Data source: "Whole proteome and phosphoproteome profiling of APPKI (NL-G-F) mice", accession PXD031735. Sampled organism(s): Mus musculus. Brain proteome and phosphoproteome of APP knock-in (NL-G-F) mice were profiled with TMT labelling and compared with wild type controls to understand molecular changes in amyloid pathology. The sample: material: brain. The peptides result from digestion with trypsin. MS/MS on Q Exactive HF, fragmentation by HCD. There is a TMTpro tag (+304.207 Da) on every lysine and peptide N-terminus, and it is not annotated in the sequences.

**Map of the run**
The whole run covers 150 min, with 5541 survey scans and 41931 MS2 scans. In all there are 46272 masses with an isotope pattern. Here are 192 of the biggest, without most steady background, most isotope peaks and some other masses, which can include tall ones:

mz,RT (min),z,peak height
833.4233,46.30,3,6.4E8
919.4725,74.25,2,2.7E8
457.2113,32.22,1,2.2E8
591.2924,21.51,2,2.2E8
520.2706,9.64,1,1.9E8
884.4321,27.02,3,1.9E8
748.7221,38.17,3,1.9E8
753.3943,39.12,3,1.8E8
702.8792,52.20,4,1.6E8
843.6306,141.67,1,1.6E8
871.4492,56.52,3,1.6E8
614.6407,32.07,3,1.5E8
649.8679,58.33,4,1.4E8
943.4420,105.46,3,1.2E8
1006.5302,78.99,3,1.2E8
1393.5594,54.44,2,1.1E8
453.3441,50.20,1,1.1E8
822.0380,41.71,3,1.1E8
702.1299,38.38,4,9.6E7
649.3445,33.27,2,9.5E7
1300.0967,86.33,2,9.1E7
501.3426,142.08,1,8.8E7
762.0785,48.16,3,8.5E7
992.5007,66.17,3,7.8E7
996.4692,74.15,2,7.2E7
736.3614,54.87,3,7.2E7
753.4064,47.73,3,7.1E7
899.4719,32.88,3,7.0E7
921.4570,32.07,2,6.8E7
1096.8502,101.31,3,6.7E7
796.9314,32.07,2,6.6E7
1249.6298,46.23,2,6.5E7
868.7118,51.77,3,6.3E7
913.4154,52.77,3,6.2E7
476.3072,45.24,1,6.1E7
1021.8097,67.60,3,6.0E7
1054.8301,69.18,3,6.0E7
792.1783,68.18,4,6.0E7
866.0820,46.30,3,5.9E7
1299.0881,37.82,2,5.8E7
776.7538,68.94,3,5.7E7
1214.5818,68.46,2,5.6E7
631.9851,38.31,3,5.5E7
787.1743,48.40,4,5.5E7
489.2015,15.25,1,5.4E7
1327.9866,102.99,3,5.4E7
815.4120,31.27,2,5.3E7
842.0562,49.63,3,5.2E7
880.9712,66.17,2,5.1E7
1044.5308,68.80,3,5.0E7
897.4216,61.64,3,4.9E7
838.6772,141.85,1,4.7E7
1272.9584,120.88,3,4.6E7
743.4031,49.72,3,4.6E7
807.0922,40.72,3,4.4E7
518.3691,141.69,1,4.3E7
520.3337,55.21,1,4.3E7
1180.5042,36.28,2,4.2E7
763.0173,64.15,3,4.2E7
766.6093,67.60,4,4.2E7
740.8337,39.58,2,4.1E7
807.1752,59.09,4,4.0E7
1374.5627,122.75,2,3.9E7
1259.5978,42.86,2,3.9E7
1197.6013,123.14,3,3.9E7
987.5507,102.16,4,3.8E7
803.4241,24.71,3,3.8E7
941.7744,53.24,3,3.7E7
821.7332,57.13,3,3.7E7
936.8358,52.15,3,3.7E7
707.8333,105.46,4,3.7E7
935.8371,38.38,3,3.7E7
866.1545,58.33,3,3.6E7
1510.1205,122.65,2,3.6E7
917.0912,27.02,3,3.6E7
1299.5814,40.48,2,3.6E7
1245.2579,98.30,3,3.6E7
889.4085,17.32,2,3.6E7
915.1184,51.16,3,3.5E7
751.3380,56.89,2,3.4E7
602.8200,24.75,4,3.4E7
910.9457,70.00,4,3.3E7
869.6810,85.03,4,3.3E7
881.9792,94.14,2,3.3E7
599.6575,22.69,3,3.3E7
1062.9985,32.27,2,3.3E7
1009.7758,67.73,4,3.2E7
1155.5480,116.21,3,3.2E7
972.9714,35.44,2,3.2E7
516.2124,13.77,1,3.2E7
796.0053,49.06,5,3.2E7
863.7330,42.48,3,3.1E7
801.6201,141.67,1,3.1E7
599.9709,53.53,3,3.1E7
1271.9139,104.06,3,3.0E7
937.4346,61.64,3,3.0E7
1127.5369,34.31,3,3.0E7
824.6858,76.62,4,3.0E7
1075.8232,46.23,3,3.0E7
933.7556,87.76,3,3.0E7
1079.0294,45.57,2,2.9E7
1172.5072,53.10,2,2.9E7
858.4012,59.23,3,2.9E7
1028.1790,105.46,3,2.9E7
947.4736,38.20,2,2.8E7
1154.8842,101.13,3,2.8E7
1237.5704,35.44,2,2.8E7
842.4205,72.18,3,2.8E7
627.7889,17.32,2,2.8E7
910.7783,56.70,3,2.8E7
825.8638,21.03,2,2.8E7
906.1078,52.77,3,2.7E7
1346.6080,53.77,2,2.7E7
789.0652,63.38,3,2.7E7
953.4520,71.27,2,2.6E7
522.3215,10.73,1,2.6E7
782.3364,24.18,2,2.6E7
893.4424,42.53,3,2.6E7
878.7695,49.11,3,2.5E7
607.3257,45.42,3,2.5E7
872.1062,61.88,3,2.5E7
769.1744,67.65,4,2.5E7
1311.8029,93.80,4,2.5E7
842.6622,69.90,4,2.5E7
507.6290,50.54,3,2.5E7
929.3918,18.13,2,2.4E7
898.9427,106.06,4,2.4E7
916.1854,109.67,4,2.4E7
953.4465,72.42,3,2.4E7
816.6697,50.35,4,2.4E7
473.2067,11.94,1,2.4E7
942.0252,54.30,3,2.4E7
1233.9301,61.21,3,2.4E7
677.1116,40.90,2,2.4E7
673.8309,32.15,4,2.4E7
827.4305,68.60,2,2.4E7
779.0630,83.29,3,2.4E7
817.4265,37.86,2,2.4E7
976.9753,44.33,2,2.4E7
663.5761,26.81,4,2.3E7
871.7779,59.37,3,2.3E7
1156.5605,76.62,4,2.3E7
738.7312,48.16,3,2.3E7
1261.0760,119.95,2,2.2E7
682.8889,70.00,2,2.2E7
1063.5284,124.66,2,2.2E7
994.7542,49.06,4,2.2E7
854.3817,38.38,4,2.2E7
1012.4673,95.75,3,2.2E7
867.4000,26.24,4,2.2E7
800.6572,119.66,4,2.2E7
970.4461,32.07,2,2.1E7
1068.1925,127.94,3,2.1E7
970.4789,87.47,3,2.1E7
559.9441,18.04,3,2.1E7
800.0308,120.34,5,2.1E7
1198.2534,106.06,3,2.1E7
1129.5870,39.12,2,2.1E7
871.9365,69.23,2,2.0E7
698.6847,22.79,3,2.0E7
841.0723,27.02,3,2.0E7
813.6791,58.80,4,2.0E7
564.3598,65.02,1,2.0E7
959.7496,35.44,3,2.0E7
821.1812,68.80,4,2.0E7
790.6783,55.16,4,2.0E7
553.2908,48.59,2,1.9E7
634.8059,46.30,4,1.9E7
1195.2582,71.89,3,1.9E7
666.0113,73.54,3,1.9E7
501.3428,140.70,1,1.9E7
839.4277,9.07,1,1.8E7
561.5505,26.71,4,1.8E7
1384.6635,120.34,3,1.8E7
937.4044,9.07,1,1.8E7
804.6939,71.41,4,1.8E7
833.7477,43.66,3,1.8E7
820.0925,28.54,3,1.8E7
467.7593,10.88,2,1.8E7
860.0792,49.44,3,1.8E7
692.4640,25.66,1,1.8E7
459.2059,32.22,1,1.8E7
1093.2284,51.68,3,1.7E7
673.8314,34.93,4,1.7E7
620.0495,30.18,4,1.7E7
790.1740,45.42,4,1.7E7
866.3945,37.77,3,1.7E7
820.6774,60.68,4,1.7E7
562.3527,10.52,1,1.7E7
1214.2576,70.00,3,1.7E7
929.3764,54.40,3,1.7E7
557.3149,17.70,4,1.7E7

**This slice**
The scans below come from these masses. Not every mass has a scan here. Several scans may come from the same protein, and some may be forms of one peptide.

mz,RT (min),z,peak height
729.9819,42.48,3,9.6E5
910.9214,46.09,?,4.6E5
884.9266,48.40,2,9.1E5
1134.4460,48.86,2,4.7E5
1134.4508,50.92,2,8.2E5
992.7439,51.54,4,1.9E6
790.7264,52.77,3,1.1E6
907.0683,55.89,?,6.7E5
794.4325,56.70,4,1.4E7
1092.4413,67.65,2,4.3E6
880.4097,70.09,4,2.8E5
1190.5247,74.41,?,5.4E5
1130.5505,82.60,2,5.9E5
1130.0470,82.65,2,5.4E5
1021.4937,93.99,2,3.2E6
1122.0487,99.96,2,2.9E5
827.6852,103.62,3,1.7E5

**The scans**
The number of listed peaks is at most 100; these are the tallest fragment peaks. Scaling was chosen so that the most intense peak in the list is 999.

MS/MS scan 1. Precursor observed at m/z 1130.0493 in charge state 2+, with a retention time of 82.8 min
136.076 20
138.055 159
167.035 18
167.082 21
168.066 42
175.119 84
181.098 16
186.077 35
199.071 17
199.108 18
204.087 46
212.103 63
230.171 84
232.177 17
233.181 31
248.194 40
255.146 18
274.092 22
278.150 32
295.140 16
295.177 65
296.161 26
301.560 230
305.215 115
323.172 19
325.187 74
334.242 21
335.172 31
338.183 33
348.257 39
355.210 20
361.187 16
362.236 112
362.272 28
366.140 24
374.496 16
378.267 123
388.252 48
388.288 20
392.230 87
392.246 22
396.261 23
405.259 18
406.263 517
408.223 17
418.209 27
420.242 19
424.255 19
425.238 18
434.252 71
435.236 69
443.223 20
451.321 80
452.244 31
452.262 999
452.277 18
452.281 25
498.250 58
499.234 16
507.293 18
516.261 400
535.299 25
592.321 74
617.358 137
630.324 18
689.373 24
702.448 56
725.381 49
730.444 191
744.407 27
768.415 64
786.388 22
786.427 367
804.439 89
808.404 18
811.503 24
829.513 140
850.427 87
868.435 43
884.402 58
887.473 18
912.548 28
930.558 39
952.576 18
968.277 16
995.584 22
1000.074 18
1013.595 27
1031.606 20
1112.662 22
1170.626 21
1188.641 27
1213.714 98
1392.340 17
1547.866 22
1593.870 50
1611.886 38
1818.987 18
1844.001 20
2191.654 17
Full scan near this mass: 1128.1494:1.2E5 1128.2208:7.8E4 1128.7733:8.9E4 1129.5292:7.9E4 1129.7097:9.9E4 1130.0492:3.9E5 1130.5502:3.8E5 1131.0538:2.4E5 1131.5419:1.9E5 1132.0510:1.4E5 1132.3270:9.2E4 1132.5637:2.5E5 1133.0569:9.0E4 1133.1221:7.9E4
Peak labels:
452.262	y4-CH4SO
406.263	b1
516.261	y4
730.444	b4
829.513	b5
617.358	b3
378.267	a1
305.215	whole tag
1213.714	b9-H3PO4
850.427	y8-H3PO4
175.119	y1
325.187	int PNI
884.402	y8-CH4SO
498.250	y4-H2O
702.448	a4
930.558	b6
912.548	b6-H2O
1013.595	b7-H2O
811.503	b5-H2O
1112.662	b8-H2O
355.210	y3-CH4SO
1031.606	b7
424.255	int PNIV
499.234	y4-NH3
Top hit: TPNIVTTVT(ph)PPGT(ph)PPM(ox)R (strong)

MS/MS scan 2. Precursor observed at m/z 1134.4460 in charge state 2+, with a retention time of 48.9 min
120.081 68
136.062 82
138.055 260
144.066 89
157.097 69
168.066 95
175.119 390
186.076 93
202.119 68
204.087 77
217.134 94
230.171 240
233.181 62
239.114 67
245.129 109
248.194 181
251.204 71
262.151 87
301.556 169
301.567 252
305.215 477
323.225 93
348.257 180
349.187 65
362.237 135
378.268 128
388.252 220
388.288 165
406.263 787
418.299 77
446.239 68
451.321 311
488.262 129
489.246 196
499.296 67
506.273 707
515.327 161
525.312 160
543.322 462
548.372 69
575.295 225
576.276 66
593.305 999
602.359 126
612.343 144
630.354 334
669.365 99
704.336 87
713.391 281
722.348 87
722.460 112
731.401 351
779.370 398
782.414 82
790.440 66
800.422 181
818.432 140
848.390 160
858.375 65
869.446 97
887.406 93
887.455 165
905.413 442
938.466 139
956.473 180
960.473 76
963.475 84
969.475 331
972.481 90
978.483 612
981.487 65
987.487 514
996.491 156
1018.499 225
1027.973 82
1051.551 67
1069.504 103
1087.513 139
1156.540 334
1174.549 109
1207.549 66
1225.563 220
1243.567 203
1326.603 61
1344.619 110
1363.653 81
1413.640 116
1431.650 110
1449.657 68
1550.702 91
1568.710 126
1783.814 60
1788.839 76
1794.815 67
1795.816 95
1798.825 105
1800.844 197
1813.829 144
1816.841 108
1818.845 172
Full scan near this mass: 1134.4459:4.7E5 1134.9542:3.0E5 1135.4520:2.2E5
Peak labels:
593.305	y5
406.263	b1
506.273	y4
305.215	whole tag
543.322	b2
905.413	y9-H3PO4
779.370	y7
175.119	y1
731.401	b4
630.354	b3
713.391	b4-H2O
575.295	y5-H2O
1018.499	y10-H3PO4
489.246	y4-NH3
800.422	b5-H2O
887.455	b6-H3PO4
515.327	a2
525.312	b2-H2O
848.390	y8-H3PO4
612.343	b3-H2O
818.432	b5
488.262	y4-H2O
378.268	a1
602.359	a3
245.129	int PF
217.134	int PF-CO
704.336	y6-H2O
722.348	y6
262.151	y2
120.081	Imm-F
790.440	a5
576.276	y5-NH3
Top hit: THSTSS(ph)S(ph)IGS(ph)GESPFSR (strong); THSTS(ph)SS(ph)IGS(ph)GESPFSR (very weak)
These differ only in where the modification sits.

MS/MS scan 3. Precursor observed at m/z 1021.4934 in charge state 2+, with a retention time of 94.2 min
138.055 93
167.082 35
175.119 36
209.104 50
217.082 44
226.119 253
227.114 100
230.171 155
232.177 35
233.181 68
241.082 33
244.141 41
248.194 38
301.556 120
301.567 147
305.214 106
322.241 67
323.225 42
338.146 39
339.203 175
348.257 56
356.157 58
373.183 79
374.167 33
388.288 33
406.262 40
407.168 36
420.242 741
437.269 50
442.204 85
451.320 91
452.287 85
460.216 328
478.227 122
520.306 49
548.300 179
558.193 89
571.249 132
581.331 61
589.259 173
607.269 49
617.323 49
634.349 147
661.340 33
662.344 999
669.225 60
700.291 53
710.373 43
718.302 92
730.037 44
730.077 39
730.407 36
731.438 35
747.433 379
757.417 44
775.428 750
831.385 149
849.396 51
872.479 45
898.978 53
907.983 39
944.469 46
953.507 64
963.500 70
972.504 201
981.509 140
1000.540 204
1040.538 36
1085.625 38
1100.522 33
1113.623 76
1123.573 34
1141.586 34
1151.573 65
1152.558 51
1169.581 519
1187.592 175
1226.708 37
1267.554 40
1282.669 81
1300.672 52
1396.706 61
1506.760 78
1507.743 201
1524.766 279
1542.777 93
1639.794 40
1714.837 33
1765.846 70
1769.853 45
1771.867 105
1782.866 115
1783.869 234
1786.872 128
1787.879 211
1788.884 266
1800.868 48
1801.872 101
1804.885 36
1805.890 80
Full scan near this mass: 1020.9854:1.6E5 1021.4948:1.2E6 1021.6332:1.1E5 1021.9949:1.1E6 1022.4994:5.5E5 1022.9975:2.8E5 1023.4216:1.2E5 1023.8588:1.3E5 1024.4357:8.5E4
Peak labels:
662.344	b3
775.428	b4
420.242	b1
1169.581	y10-H3PO4
747.433	a4
460.216	y4-H3PO4
1524.766	y13-H3PO4
226.119	int PQ
1000.540	b6
972.504	p-H3PO4 2+
548.300	b2
339.203	int LPQ
589.259	y5-H3PO4
831.385	y7-H3PO4
634.349	a3
305.214	whole tag
718.302	y6-H3PO4
558.193	y4
452.287	int LPQI
1282.669	y11-H3PO4
373.183	y3-H3PO4
1113.623	b7
581.331	int PQILE
1396.706	y12-H3PO4
669.225	y5-H2O
898.978	b13-H3PO4 2+
520.306	a2
944.469	y8-H3PO4
872.479	b5
757.417	b4-H2O
217.082	y2-H3PO4
710.373	int PQILEE
244.141	int SR
1267.554	y10
1085.625	a7
1226.708	b8
Top hit: DQNLPQILEESRS(ph)E (moderate); DQNLPQILEES(ph)RSE (very weak)
These differ only in where the modification sits.

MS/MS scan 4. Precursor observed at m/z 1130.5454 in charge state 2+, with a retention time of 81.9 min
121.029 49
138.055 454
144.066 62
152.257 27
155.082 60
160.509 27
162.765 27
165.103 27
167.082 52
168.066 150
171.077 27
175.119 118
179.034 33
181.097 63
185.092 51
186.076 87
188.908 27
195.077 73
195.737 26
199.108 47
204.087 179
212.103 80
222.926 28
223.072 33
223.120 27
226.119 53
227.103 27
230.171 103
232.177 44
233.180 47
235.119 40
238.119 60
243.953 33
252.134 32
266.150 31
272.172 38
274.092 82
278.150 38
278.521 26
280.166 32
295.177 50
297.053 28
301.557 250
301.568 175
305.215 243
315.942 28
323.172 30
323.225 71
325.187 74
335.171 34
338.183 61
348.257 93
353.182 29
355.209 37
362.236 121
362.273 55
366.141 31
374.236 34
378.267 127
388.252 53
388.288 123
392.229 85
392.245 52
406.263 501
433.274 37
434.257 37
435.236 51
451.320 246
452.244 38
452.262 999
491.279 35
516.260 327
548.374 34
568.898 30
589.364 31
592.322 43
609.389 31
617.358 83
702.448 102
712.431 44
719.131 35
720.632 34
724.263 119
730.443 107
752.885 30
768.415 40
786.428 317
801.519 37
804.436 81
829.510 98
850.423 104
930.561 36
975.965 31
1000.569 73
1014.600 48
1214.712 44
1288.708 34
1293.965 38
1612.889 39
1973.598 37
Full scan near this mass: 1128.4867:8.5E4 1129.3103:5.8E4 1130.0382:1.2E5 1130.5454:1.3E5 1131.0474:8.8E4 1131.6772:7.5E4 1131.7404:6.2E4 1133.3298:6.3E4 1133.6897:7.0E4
Peak labels:
452.262	y4-CH4SO
406.263	b1
516.260	y4
305.215	whole tag
378.267	a1
175.119	y1
730.443	b4
850.423	y8-H3PO4
702.448	a4
829.510	b5
617.358	b3
712.431	b4-H2O
355.209	y3-CH4SO
801.519	a5
930.561	b6
589.364	a3
Top hit: TPNIVTTVT(ph)PPGT(ph)PPM(ox)R as its M+1 isotope (weak); TPNIVTT(ph)VTPPGT(ph)PPM(ox)R as its M+1 isotope (very weak)
These differ only in where the modification sits.

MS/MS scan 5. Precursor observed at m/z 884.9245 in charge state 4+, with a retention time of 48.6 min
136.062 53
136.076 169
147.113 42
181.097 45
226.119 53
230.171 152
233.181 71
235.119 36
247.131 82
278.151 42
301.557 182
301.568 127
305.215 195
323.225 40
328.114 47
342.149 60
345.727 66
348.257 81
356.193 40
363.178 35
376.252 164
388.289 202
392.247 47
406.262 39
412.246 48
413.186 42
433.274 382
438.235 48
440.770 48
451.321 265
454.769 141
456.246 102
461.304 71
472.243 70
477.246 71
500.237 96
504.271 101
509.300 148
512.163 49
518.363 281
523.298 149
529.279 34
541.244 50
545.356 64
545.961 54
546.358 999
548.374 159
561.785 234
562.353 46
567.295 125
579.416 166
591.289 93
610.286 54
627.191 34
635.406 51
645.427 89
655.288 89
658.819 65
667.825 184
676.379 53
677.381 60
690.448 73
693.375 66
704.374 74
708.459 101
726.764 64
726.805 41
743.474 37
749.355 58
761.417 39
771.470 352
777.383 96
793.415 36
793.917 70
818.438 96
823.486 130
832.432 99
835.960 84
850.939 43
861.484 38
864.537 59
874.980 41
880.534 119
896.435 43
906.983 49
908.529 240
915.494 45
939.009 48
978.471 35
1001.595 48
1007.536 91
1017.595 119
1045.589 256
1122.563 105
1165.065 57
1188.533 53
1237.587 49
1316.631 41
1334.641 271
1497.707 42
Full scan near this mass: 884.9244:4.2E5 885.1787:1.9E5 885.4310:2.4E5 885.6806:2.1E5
Peak labels: -
Top hit: no peptide assigned

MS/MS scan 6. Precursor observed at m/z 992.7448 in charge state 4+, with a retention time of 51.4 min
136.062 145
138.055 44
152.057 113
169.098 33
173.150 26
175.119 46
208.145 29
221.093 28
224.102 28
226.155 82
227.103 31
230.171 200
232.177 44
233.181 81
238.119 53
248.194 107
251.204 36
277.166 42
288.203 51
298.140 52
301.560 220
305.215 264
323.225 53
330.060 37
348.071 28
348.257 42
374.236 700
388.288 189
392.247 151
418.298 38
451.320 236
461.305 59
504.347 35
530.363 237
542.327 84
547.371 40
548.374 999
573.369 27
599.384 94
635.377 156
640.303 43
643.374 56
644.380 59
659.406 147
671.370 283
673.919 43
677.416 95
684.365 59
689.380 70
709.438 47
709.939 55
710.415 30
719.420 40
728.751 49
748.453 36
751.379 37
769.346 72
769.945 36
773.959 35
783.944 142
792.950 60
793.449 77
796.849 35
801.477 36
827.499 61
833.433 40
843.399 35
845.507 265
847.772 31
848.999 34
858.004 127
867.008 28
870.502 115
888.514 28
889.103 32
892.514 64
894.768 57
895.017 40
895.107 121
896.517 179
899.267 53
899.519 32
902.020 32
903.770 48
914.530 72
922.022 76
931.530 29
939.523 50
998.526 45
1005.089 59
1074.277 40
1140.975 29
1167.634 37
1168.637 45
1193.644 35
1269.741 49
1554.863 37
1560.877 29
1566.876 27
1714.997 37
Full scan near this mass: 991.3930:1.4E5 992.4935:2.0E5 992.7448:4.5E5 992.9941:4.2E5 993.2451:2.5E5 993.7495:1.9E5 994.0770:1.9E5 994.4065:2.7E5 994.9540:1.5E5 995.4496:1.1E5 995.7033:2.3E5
Peak labels: -
Top hit: unassigned

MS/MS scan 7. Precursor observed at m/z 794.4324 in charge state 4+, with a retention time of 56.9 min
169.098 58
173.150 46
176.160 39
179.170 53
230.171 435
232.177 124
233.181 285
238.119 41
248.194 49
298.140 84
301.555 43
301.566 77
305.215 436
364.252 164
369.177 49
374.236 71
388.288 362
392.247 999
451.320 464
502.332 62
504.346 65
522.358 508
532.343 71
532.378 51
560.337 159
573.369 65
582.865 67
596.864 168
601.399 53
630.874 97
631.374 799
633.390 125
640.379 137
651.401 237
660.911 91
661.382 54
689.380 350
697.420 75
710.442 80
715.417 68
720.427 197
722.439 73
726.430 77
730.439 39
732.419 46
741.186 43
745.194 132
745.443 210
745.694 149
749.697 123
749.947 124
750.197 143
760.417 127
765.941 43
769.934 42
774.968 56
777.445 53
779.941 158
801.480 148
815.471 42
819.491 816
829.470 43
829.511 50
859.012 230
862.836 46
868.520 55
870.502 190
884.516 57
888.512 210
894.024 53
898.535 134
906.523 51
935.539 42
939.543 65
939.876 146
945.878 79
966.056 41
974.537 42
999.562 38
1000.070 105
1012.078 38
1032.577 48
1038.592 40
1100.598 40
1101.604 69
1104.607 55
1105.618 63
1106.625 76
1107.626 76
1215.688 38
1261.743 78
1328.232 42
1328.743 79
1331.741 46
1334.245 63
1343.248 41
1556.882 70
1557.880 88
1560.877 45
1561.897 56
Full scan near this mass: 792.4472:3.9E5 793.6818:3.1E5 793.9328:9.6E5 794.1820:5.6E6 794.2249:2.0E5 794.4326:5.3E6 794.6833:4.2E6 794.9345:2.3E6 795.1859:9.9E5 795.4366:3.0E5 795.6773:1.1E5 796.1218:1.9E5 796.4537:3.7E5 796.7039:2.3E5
Peak labels: -
Top hit: unassigned

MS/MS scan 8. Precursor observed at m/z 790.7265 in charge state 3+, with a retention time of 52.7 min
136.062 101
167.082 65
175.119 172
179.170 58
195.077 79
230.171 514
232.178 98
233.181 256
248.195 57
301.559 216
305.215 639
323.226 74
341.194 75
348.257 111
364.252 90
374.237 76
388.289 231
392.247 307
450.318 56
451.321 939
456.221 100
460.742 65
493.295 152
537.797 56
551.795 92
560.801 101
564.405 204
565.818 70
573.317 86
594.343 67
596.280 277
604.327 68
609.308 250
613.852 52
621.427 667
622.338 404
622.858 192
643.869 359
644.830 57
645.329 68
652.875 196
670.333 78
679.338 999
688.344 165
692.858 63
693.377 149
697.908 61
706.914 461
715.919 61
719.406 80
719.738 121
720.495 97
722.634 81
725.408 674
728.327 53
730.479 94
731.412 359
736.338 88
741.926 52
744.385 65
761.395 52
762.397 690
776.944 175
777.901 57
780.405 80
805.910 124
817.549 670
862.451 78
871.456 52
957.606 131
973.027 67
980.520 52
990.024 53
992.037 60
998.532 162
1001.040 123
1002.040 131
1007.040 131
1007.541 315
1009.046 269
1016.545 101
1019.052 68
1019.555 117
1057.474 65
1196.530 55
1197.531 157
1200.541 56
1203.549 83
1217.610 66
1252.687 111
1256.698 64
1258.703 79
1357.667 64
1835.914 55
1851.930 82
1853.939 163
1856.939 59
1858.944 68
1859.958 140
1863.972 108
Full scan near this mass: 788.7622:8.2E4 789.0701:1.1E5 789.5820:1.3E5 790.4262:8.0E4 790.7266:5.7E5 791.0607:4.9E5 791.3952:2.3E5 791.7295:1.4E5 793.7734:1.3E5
Peak labels:
451.321	y1
762.397	b5-H3PO4
817.549	y5
621.427	y3
305.215	whole tag
706.914	y11-H3PO4 2+
622.338	b3
392.247	b1
609.308	b9-H3PO4 2+
564.405	y2
493.295	b2
693.377	b4
957.606	y7-H3PO4
456.221	int PSRD
720.495	y4
551.795	b8-H3PO4 2+
364.252	a1
341.194	int PSR
604.327	b3-H2O
645.329	b10-H3PO4 2+ isotope
594.343	a3
1217.610	b9-H3PO4
644.830	b10-H3PO4 2+
728.327	b11-H3PO4 2+
Top hit: STEAS(ph)PSRDAS(ph)PVGLK (strong)

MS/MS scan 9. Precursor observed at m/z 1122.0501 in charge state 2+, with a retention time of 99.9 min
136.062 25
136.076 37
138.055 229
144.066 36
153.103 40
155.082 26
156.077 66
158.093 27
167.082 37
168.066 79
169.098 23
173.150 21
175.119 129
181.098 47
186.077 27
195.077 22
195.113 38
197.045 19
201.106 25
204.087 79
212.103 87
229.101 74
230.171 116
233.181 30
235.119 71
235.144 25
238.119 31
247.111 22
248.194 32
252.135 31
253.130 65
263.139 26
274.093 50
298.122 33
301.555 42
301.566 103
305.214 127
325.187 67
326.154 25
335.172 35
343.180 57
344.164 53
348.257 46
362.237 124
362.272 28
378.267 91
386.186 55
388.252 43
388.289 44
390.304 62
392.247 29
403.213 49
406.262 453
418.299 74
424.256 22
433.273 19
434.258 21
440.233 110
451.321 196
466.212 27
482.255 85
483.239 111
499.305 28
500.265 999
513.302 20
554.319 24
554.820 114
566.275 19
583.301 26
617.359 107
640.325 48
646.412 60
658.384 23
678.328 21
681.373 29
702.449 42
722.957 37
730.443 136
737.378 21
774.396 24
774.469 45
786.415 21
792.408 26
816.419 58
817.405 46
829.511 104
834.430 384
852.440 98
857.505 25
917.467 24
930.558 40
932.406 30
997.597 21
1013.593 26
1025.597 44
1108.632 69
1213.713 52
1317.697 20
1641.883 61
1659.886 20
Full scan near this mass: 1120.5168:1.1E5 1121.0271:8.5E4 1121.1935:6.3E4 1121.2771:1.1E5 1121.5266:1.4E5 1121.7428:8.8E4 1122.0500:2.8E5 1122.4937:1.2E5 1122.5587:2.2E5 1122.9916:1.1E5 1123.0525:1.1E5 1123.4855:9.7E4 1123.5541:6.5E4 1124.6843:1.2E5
Relative to scan 1, the neutral mass is about 16.00 Da lighter. Shared peaks include that scan's b1, b3, b4, b5, b6 and y1. Shifted by that mass: that scan's y4 to 500.265.
Peak labels:
500.265	y4
406.262	b1
834.430	y8-H3PO4
730.443	b4
175.119	y1
305.214	whole tag
483.239	y4-NH3
617.359	b3
829.511	b5
378.267	a1
212.103	int PN
482.255	y4-H2O
229.101	int PM
325.187	int PNI
386.186	y3-NH3
1213.713	b9-H3PO4
403.213	y3
640.325	y6-H3PO4
702.449	a4
930.558	b6
195.113	int PP
252.135	int PPG
932.406	y8
158.093	y1-NH3
583.301	y5-H3PO4
1013.593	b7-H2O
155.082	int PG
326.154	int PPM
201.106	int PM-CO
424.256	int PNIV
737.378	y7-H3PO4
Top hit: TPNIVTTVT(ph)PPGT(ph)PPMR (moderate); TPNIVTT(ph)VTPPGT(ph)PPMR (very weak)
These differ only in where the modification sits.

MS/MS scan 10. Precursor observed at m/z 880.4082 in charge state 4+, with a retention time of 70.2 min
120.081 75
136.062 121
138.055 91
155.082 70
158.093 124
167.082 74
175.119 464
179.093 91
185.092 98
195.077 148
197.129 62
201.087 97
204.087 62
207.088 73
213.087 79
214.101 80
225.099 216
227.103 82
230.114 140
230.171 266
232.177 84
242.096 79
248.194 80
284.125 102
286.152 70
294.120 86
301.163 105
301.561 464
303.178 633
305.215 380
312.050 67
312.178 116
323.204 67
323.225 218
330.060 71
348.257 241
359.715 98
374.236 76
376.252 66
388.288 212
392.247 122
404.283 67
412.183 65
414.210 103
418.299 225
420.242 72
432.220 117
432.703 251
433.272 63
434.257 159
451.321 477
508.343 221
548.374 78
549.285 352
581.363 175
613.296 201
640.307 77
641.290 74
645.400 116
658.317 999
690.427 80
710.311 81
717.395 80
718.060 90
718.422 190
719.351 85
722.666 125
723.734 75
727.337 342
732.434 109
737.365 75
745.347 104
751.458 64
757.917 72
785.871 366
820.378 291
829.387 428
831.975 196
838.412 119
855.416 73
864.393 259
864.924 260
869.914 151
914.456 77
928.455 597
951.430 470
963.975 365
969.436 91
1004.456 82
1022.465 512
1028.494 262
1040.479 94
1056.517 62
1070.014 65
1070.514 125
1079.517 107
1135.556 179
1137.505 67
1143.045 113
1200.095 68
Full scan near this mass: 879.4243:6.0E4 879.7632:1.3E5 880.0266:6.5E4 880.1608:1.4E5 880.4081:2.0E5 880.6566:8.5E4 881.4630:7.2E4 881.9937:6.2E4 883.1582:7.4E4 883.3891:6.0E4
Peak labels:
658.317	y5
303.178	y2
928.455	b14 2+
1022.465	y9-H3PO4
951.430	y8-H3PO4
175.119	y1
829.387	b12 2+
305.215	whole tag
785.871	b11 2+
963.975	b15 2+
549.285	b2
727.337	y6-H3PO4
820.378	b12-H2O 2+
1028.494	b16 2+
864.393	y7-H3PO4
432.703	y7-H3PO4 2+
225.099	int SH
1135.556	y10-H3PO4
434.257	b1
869.914	b13-H2O 2+
230.114	int TQ
1070.514	b17-NH3 2+
158.093	y1-NH3
838.412	b5
432.220	y3
1143.045	b18 2+
414.210	y3-H2O
201.087	int AE
719.351	b4-H2O
227.103	int PE
640.307	y5-H2O
120.081	Imm-F
737.365	b4
641.290	y5-NH3
207.088	int SH-H2O
286.152	y2-NH3
1070.014	b17-H2O 2+
1056.517	b7
Top hit: EDSTTFANREDSVVAETQLASHS(ph)PEEQR as its M+1 isotope (very strong)

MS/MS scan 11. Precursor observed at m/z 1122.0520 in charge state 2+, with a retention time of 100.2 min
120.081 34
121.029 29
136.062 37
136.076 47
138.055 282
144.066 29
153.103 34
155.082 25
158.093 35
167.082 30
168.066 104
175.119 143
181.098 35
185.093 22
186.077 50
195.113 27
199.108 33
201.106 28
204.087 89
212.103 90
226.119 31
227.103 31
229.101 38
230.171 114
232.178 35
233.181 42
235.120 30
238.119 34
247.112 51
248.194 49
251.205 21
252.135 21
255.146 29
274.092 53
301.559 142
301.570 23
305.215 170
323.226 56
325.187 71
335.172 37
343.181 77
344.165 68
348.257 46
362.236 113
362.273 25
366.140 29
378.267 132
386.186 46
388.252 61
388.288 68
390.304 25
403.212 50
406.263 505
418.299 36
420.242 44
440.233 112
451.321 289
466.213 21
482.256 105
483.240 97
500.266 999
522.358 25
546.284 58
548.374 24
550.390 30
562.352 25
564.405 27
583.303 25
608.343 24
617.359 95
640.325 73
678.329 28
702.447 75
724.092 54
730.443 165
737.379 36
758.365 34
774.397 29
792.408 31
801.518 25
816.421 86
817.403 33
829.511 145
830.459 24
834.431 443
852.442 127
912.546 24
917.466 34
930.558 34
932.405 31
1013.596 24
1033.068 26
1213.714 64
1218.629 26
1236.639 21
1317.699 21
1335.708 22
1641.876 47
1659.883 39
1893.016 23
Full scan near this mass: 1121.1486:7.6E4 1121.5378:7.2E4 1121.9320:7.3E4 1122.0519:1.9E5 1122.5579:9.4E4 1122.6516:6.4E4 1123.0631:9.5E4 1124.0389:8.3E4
Against scan 1, this peptide measures about 15.99 Da lighter. Shared peaks include scan 1's b1, b3, b4, b5, b6 and y1. Shifted by that mass: that scan's y4 to 500.266.
Peak labels:
500.266	y4
406.263	b1
834.431	y8-H3PO4
305.215	whole tag
730.443	b4
829.511	b5
175.119	y1
378.267	a1
482.256	y4-H2O
483.240	y4-NH3
617.359	b3
212.103	int PN
702.447	a4
640.325	y6-H3PO4
325.187	int PNI
1213.714	b9-H3PO4
403.212	y3
386.186	y3-NH3
229.101	int PM
737.379	y7-H3PO4
158.093	y1-NH3
930.558	b6
932.405	y8
201.106	int PM-CO
195.113	int PP
583.303	y5-H3PO4
801.518	a5
155.082	int PG
1013.596	b7-H2O
912.546	b6-H2O
252.135	int PPG
Top hit: TPNIVTTVT(ph)PPGT(ph)PPMR (moderate); TPNIVTT(ph)VTPPGT(ph)PPMR (very weak)
These differ only in where the modification sits.

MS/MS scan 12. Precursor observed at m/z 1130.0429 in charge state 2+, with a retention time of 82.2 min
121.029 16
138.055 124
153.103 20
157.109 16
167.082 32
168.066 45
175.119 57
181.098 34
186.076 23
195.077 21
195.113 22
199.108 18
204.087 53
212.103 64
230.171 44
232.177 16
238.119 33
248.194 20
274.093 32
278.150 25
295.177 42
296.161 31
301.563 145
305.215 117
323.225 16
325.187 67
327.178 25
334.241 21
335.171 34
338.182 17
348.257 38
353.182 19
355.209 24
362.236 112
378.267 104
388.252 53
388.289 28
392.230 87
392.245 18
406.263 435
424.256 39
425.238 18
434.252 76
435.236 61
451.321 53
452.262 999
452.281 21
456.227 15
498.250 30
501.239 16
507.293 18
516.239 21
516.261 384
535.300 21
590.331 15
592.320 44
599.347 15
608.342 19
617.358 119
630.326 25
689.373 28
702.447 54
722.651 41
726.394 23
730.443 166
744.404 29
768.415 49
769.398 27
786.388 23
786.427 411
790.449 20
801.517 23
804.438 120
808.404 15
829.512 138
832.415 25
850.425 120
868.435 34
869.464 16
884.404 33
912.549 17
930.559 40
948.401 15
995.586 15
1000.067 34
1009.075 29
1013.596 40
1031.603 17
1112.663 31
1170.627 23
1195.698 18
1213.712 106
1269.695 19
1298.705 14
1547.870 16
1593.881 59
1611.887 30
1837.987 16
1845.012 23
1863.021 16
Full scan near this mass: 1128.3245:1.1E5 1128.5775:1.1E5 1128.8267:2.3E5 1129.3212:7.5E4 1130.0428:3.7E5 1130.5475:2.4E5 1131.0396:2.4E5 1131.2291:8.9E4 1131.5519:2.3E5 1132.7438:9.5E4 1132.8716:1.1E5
The same precursor as scan 1. Shared peaks include scan 1's b1, b3, b4, b5, b6, b7, y1 and y4.
Peak labels:
452.262	y4-CH4SO
406.263	b1
516.261	y4
730.443	b4
829.512	b5
850.425	y8-H3PO4
617.358	b3
305.215	whole tag
1213.712	b9-H3PO4
378.267	a1
325.187	int PNI
175.119	y1
702.447	a4
1013.596	b7-H2O
930.559	b6
424.256	int PNIV
884.404	y8-CH4SO
1112.663	b8-H2O
498.250	y4-H2O
355.209	y3-CH4SO
801.517	a5
1031.603	b7
912.549	b6-H2O
157.109	y1-H2O
599.347	b3-H2O
948.401	y8
Top hit: TPNIVTTVT(ph)PPGT(ph)PPM(ox)R (strong)

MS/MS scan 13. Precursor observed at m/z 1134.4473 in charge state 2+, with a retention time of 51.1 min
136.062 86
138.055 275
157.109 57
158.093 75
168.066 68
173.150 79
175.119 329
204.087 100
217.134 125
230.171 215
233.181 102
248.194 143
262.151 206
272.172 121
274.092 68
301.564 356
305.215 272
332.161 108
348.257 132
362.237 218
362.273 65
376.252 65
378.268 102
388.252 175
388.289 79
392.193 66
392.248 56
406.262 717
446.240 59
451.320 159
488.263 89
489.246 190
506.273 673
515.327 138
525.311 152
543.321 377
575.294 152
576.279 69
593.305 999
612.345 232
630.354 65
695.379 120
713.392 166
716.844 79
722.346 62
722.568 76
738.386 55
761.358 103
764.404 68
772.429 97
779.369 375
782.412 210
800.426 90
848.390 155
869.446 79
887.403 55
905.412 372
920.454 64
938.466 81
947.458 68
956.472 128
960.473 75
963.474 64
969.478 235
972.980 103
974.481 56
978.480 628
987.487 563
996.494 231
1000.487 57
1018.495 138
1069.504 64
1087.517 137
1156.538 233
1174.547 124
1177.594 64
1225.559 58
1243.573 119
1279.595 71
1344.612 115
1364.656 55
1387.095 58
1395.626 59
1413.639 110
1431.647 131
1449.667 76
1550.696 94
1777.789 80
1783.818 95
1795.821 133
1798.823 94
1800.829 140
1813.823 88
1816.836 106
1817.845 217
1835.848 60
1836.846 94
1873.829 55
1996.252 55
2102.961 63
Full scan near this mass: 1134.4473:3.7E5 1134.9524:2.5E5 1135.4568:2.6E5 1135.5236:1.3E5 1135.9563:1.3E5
Peak labels:
593.305	y5
406.262	b1
506.273	y4
543.321	b2
779.369	y7
905.412	y9-H3PO4
175.119	y1
305.215	whole tag
612.345	b3-H2O
262.151	y2
489.246	y4-NH3
713.392	b4-H2O
848.390	y8-H3PO4
525.311	b2-H2O
575.294	y5-H2O
515.327	a2
1018.495	y10-H3PO4
332.161	int SPF
761.358	y7-H2O
378.268	a1
800.426	b5-H3PO4
488.263	y4-H2O
158.093	y1-NH3
576.279	y5-NH3
392.193	y3-NH3
630.354	b3
722.346	y6
157.109	y1-H2O
Top hit: THSTS(ph)SS(ph)IGS(ph)GESPFSR (very weak); THSTSS(ph)S(ph)IGS(ph)GESPFSR (very weak); THST(ph)SSS(ph)IGS(ph)GESPFSR (very weak); THSTS(ph)S(ph)SIGS(ph)GESPFSR (very weak)
These differ only in where the modification sits.

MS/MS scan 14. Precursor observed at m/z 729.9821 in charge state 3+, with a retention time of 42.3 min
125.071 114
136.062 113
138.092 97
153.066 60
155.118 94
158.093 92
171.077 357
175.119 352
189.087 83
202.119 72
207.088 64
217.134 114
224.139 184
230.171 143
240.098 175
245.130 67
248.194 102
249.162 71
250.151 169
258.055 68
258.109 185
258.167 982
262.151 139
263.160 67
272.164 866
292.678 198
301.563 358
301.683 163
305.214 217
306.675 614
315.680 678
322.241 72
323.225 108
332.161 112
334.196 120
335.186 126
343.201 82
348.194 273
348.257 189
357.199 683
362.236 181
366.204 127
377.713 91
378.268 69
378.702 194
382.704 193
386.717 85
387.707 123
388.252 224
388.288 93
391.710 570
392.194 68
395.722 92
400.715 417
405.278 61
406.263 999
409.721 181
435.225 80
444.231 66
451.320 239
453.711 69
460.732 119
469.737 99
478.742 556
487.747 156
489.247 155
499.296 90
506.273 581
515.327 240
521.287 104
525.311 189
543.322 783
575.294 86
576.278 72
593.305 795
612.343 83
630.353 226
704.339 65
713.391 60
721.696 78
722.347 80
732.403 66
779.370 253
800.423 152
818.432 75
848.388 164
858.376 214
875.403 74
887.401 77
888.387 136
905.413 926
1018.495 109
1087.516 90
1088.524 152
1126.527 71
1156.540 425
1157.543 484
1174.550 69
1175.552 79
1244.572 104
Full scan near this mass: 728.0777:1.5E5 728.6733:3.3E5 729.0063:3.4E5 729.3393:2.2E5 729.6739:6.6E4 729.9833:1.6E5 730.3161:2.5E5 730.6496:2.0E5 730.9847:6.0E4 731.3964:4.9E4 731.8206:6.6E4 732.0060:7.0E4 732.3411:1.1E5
Compared with scan 2, this peptide measures about 79.95 Da lighter. Recurring here: scan 2's b3, b5, y1, y2, y4, y5, y6 and y7.
Peak labels:
406.263	b1
905.413	y9-H3PO4
272.164	b2 2+
593.305	y5
543.322	b2
357.199	b4-H2O 2+
315.680	b3 2+
306.675	b3-H2O 2+
506.273	y4
400.715	b5-H2O 2+
171.077	int ST-H2O
175.119	y1
779.370	y7
515.327	a2
630.353	b3
305.214	whole tag
525.311	b2-H2O
409.721	b5 2+
848.388	y8-H3PO4
487.747	b7-H3PO4 2+
489.247	y4-NH3
800.423	b5-H2O
262.151	y2
366.204	b4 2+
332.161	int SPF
1018.495	y10-H3PO4
158.093	y1-NH3
575.294	y5-H2O
189.087	int ST
612.343	b3-H2O
722.347	y6
818.432	b5
576.278	y5-NH3
378.268	a1
392.194	y3-NH3
263.160	b2-H2O 2+
245.130	y4-NH3 2+
444.231	b6-H3PO4 2+
704.339	y6-H2O
713.391	b4-H2O
Top hit: THSTSS(ph)SIGS(ph)GESPFSR (weak); THSTSSS(ph)IGS(ph)GESPFSR (very weak); THST(ph)SSSIGS(ph)GESPFSR (very weak); THSTS(ph)SSIGS(ph)GESPFSR (very weak)
These differ only in where the modification sits.

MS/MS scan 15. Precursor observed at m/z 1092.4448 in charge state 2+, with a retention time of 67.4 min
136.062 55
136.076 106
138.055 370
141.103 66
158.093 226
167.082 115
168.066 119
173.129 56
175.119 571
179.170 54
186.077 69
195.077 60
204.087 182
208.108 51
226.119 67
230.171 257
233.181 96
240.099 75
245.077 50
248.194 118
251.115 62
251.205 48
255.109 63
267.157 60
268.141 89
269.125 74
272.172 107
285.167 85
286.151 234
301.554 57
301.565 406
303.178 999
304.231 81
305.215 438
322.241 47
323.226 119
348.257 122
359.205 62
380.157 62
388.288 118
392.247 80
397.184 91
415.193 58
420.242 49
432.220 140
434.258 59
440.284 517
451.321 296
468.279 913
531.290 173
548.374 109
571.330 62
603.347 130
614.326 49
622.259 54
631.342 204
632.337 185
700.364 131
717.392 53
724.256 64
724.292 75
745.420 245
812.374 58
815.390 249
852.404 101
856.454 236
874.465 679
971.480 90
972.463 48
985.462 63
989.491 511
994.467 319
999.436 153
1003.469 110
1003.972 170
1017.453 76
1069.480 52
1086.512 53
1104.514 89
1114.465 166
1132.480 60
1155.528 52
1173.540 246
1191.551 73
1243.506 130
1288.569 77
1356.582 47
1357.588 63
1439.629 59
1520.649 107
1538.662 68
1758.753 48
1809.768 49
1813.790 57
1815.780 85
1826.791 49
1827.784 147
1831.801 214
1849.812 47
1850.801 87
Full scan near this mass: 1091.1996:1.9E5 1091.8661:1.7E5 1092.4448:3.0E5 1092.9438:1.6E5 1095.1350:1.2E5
Peak labels:
303.178	y2
468.279	b1
874.465	y7
175.119	y1
440.284	a1
989.491	y8
305.215	whole tag
815.390	b4-H3PO4
1173.540	y10-H3PO4
745.420	y6
856.454	y7-H2O
286.151	y2-NH3
158.093	y1-NH3
631.342	b2
632.337	y5
531.290	y4
432.220	y3
700.364	b3-H3PO4
603.347	a2
136.076	Imm-Y
971.480	y8-H2O
1104.514	y9
285.167	y2-H2O
1288.569	y11-H3PO4
415.193	y3-NH3
1086.512	y9-H2O
245.077	int DE
614.326	y5-H2O
972.463	y8-NH3
Top hit: YYS(ph)DS(ph)DDELTVEQR (very strong)

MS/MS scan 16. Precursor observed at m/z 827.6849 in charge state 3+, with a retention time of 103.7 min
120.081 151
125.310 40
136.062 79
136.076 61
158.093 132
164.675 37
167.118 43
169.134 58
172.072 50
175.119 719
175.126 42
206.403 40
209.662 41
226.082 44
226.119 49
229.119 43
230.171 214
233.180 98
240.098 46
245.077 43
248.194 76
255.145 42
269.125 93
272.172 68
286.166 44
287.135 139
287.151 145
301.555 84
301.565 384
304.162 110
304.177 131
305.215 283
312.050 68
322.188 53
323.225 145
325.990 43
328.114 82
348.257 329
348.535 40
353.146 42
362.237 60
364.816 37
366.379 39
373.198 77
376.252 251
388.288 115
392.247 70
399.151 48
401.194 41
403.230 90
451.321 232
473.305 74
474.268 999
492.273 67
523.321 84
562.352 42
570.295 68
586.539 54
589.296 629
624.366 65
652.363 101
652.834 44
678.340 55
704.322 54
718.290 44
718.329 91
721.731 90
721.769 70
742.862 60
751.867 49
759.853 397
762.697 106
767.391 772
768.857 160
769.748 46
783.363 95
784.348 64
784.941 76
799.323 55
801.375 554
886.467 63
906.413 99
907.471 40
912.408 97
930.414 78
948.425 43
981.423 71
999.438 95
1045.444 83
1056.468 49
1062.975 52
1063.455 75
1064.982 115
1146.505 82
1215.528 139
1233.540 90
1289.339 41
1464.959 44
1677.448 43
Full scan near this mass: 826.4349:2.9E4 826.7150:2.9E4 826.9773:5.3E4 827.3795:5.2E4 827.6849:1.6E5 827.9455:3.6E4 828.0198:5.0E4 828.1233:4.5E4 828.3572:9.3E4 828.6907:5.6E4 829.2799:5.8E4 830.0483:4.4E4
Peak labels:
474.268	y4
767.391	b4
175.119	y1
589.296	y5
801.375	y7
348.257	a1
305.215	whole tag
376.252	b1
120.081	Imm-F
287.135	y2-NH3
158.093	y1-NH3
304.177	int FR
304.162	y2
652.363	b3
912.408	y8-H2O
999.438	y9-H3PO4
783.363	y7-H2O
403.230	y3
523.321	b2
328.114	int PDD
1146.505	y10-H3PO4
930.414	y8
570.295	b7-H3PO4 2+
624.366	a3
784.348	y7-NH3
704.322	y6
399.151	int PDDA
245.077	int ED
229.119	int VE
401.194	y7 2+
Top hit: AFEDFRS(ph)FS(ph)EPDDAVER (very strong)

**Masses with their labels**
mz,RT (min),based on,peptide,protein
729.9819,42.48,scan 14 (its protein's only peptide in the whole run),THSTSS(ph)SIGS(ph)GESPFSR (site uncertain),Ndrg3 (rests on one peptide)
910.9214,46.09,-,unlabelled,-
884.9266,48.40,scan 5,unlabelled,-
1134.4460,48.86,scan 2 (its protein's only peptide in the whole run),THSTSS(ph)S(ph)IGS(ph)GESPFSR (site uncertain),Ndrg3 (rests on one peptide)
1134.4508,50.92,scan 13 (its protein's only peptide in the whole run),THSTS(ph)SS(ph)IGS(ph)GESPFSR (only a guess),"Ndrg3, if the peptide is right (rests on one peptide)"
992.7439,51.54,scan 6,unlabelled,-
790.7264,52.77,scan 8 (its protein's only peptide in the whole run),STEAS(ph)PSRDAS(ph)PVGLK,Cacng4 (rests on one peptide)
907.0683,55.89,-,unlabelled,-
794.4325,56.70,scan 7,unlabelled,-
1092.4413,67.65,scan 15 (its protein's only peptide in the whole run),YYS(ph)DS(ph)DDELTVEQR,Bod1l (rests on one peptide)
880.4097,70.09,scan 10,EDSTTFANREDSVVAETQLASHS(ph)PEEQR as its M+1 isotope,Lmo7
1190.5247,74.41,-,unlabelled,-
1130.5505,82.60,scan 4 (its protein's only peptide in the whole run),TPNIVTTVT(ph)PPGT(ph)PPM(ox)R as its M+1 isotope (only a guess),"Ksr2, if the peptide is right (rests on one peptide)"
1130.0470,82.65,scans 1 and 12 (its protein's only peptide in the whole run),TPNIVTTVT(ph)PPGT(ph)PPM(ox)R,Ksr2 (rests on one peptide)
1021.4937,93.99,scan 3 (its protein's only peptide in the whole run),DQNLPQILEESRS(ph)E (site uncertain),Cntnap1 (rests on one peptide)
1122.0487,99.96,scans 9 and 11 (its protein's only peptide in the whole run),TPNIVTTVT(ph)PPGT(ph)PPMR (site uncertain),Ksr2 (rests on one peptide)
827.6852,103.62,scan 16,AFEDFRS(ph)FS(ph)EPDDAVER,Lmo7

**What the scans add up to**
- Scans 10 and 16: 2 peptides of LIM domain only 7 (Lmo7, A0AAQ4VMW3). These scans cover residues 480-496 and 791-818 of its 1713 residues.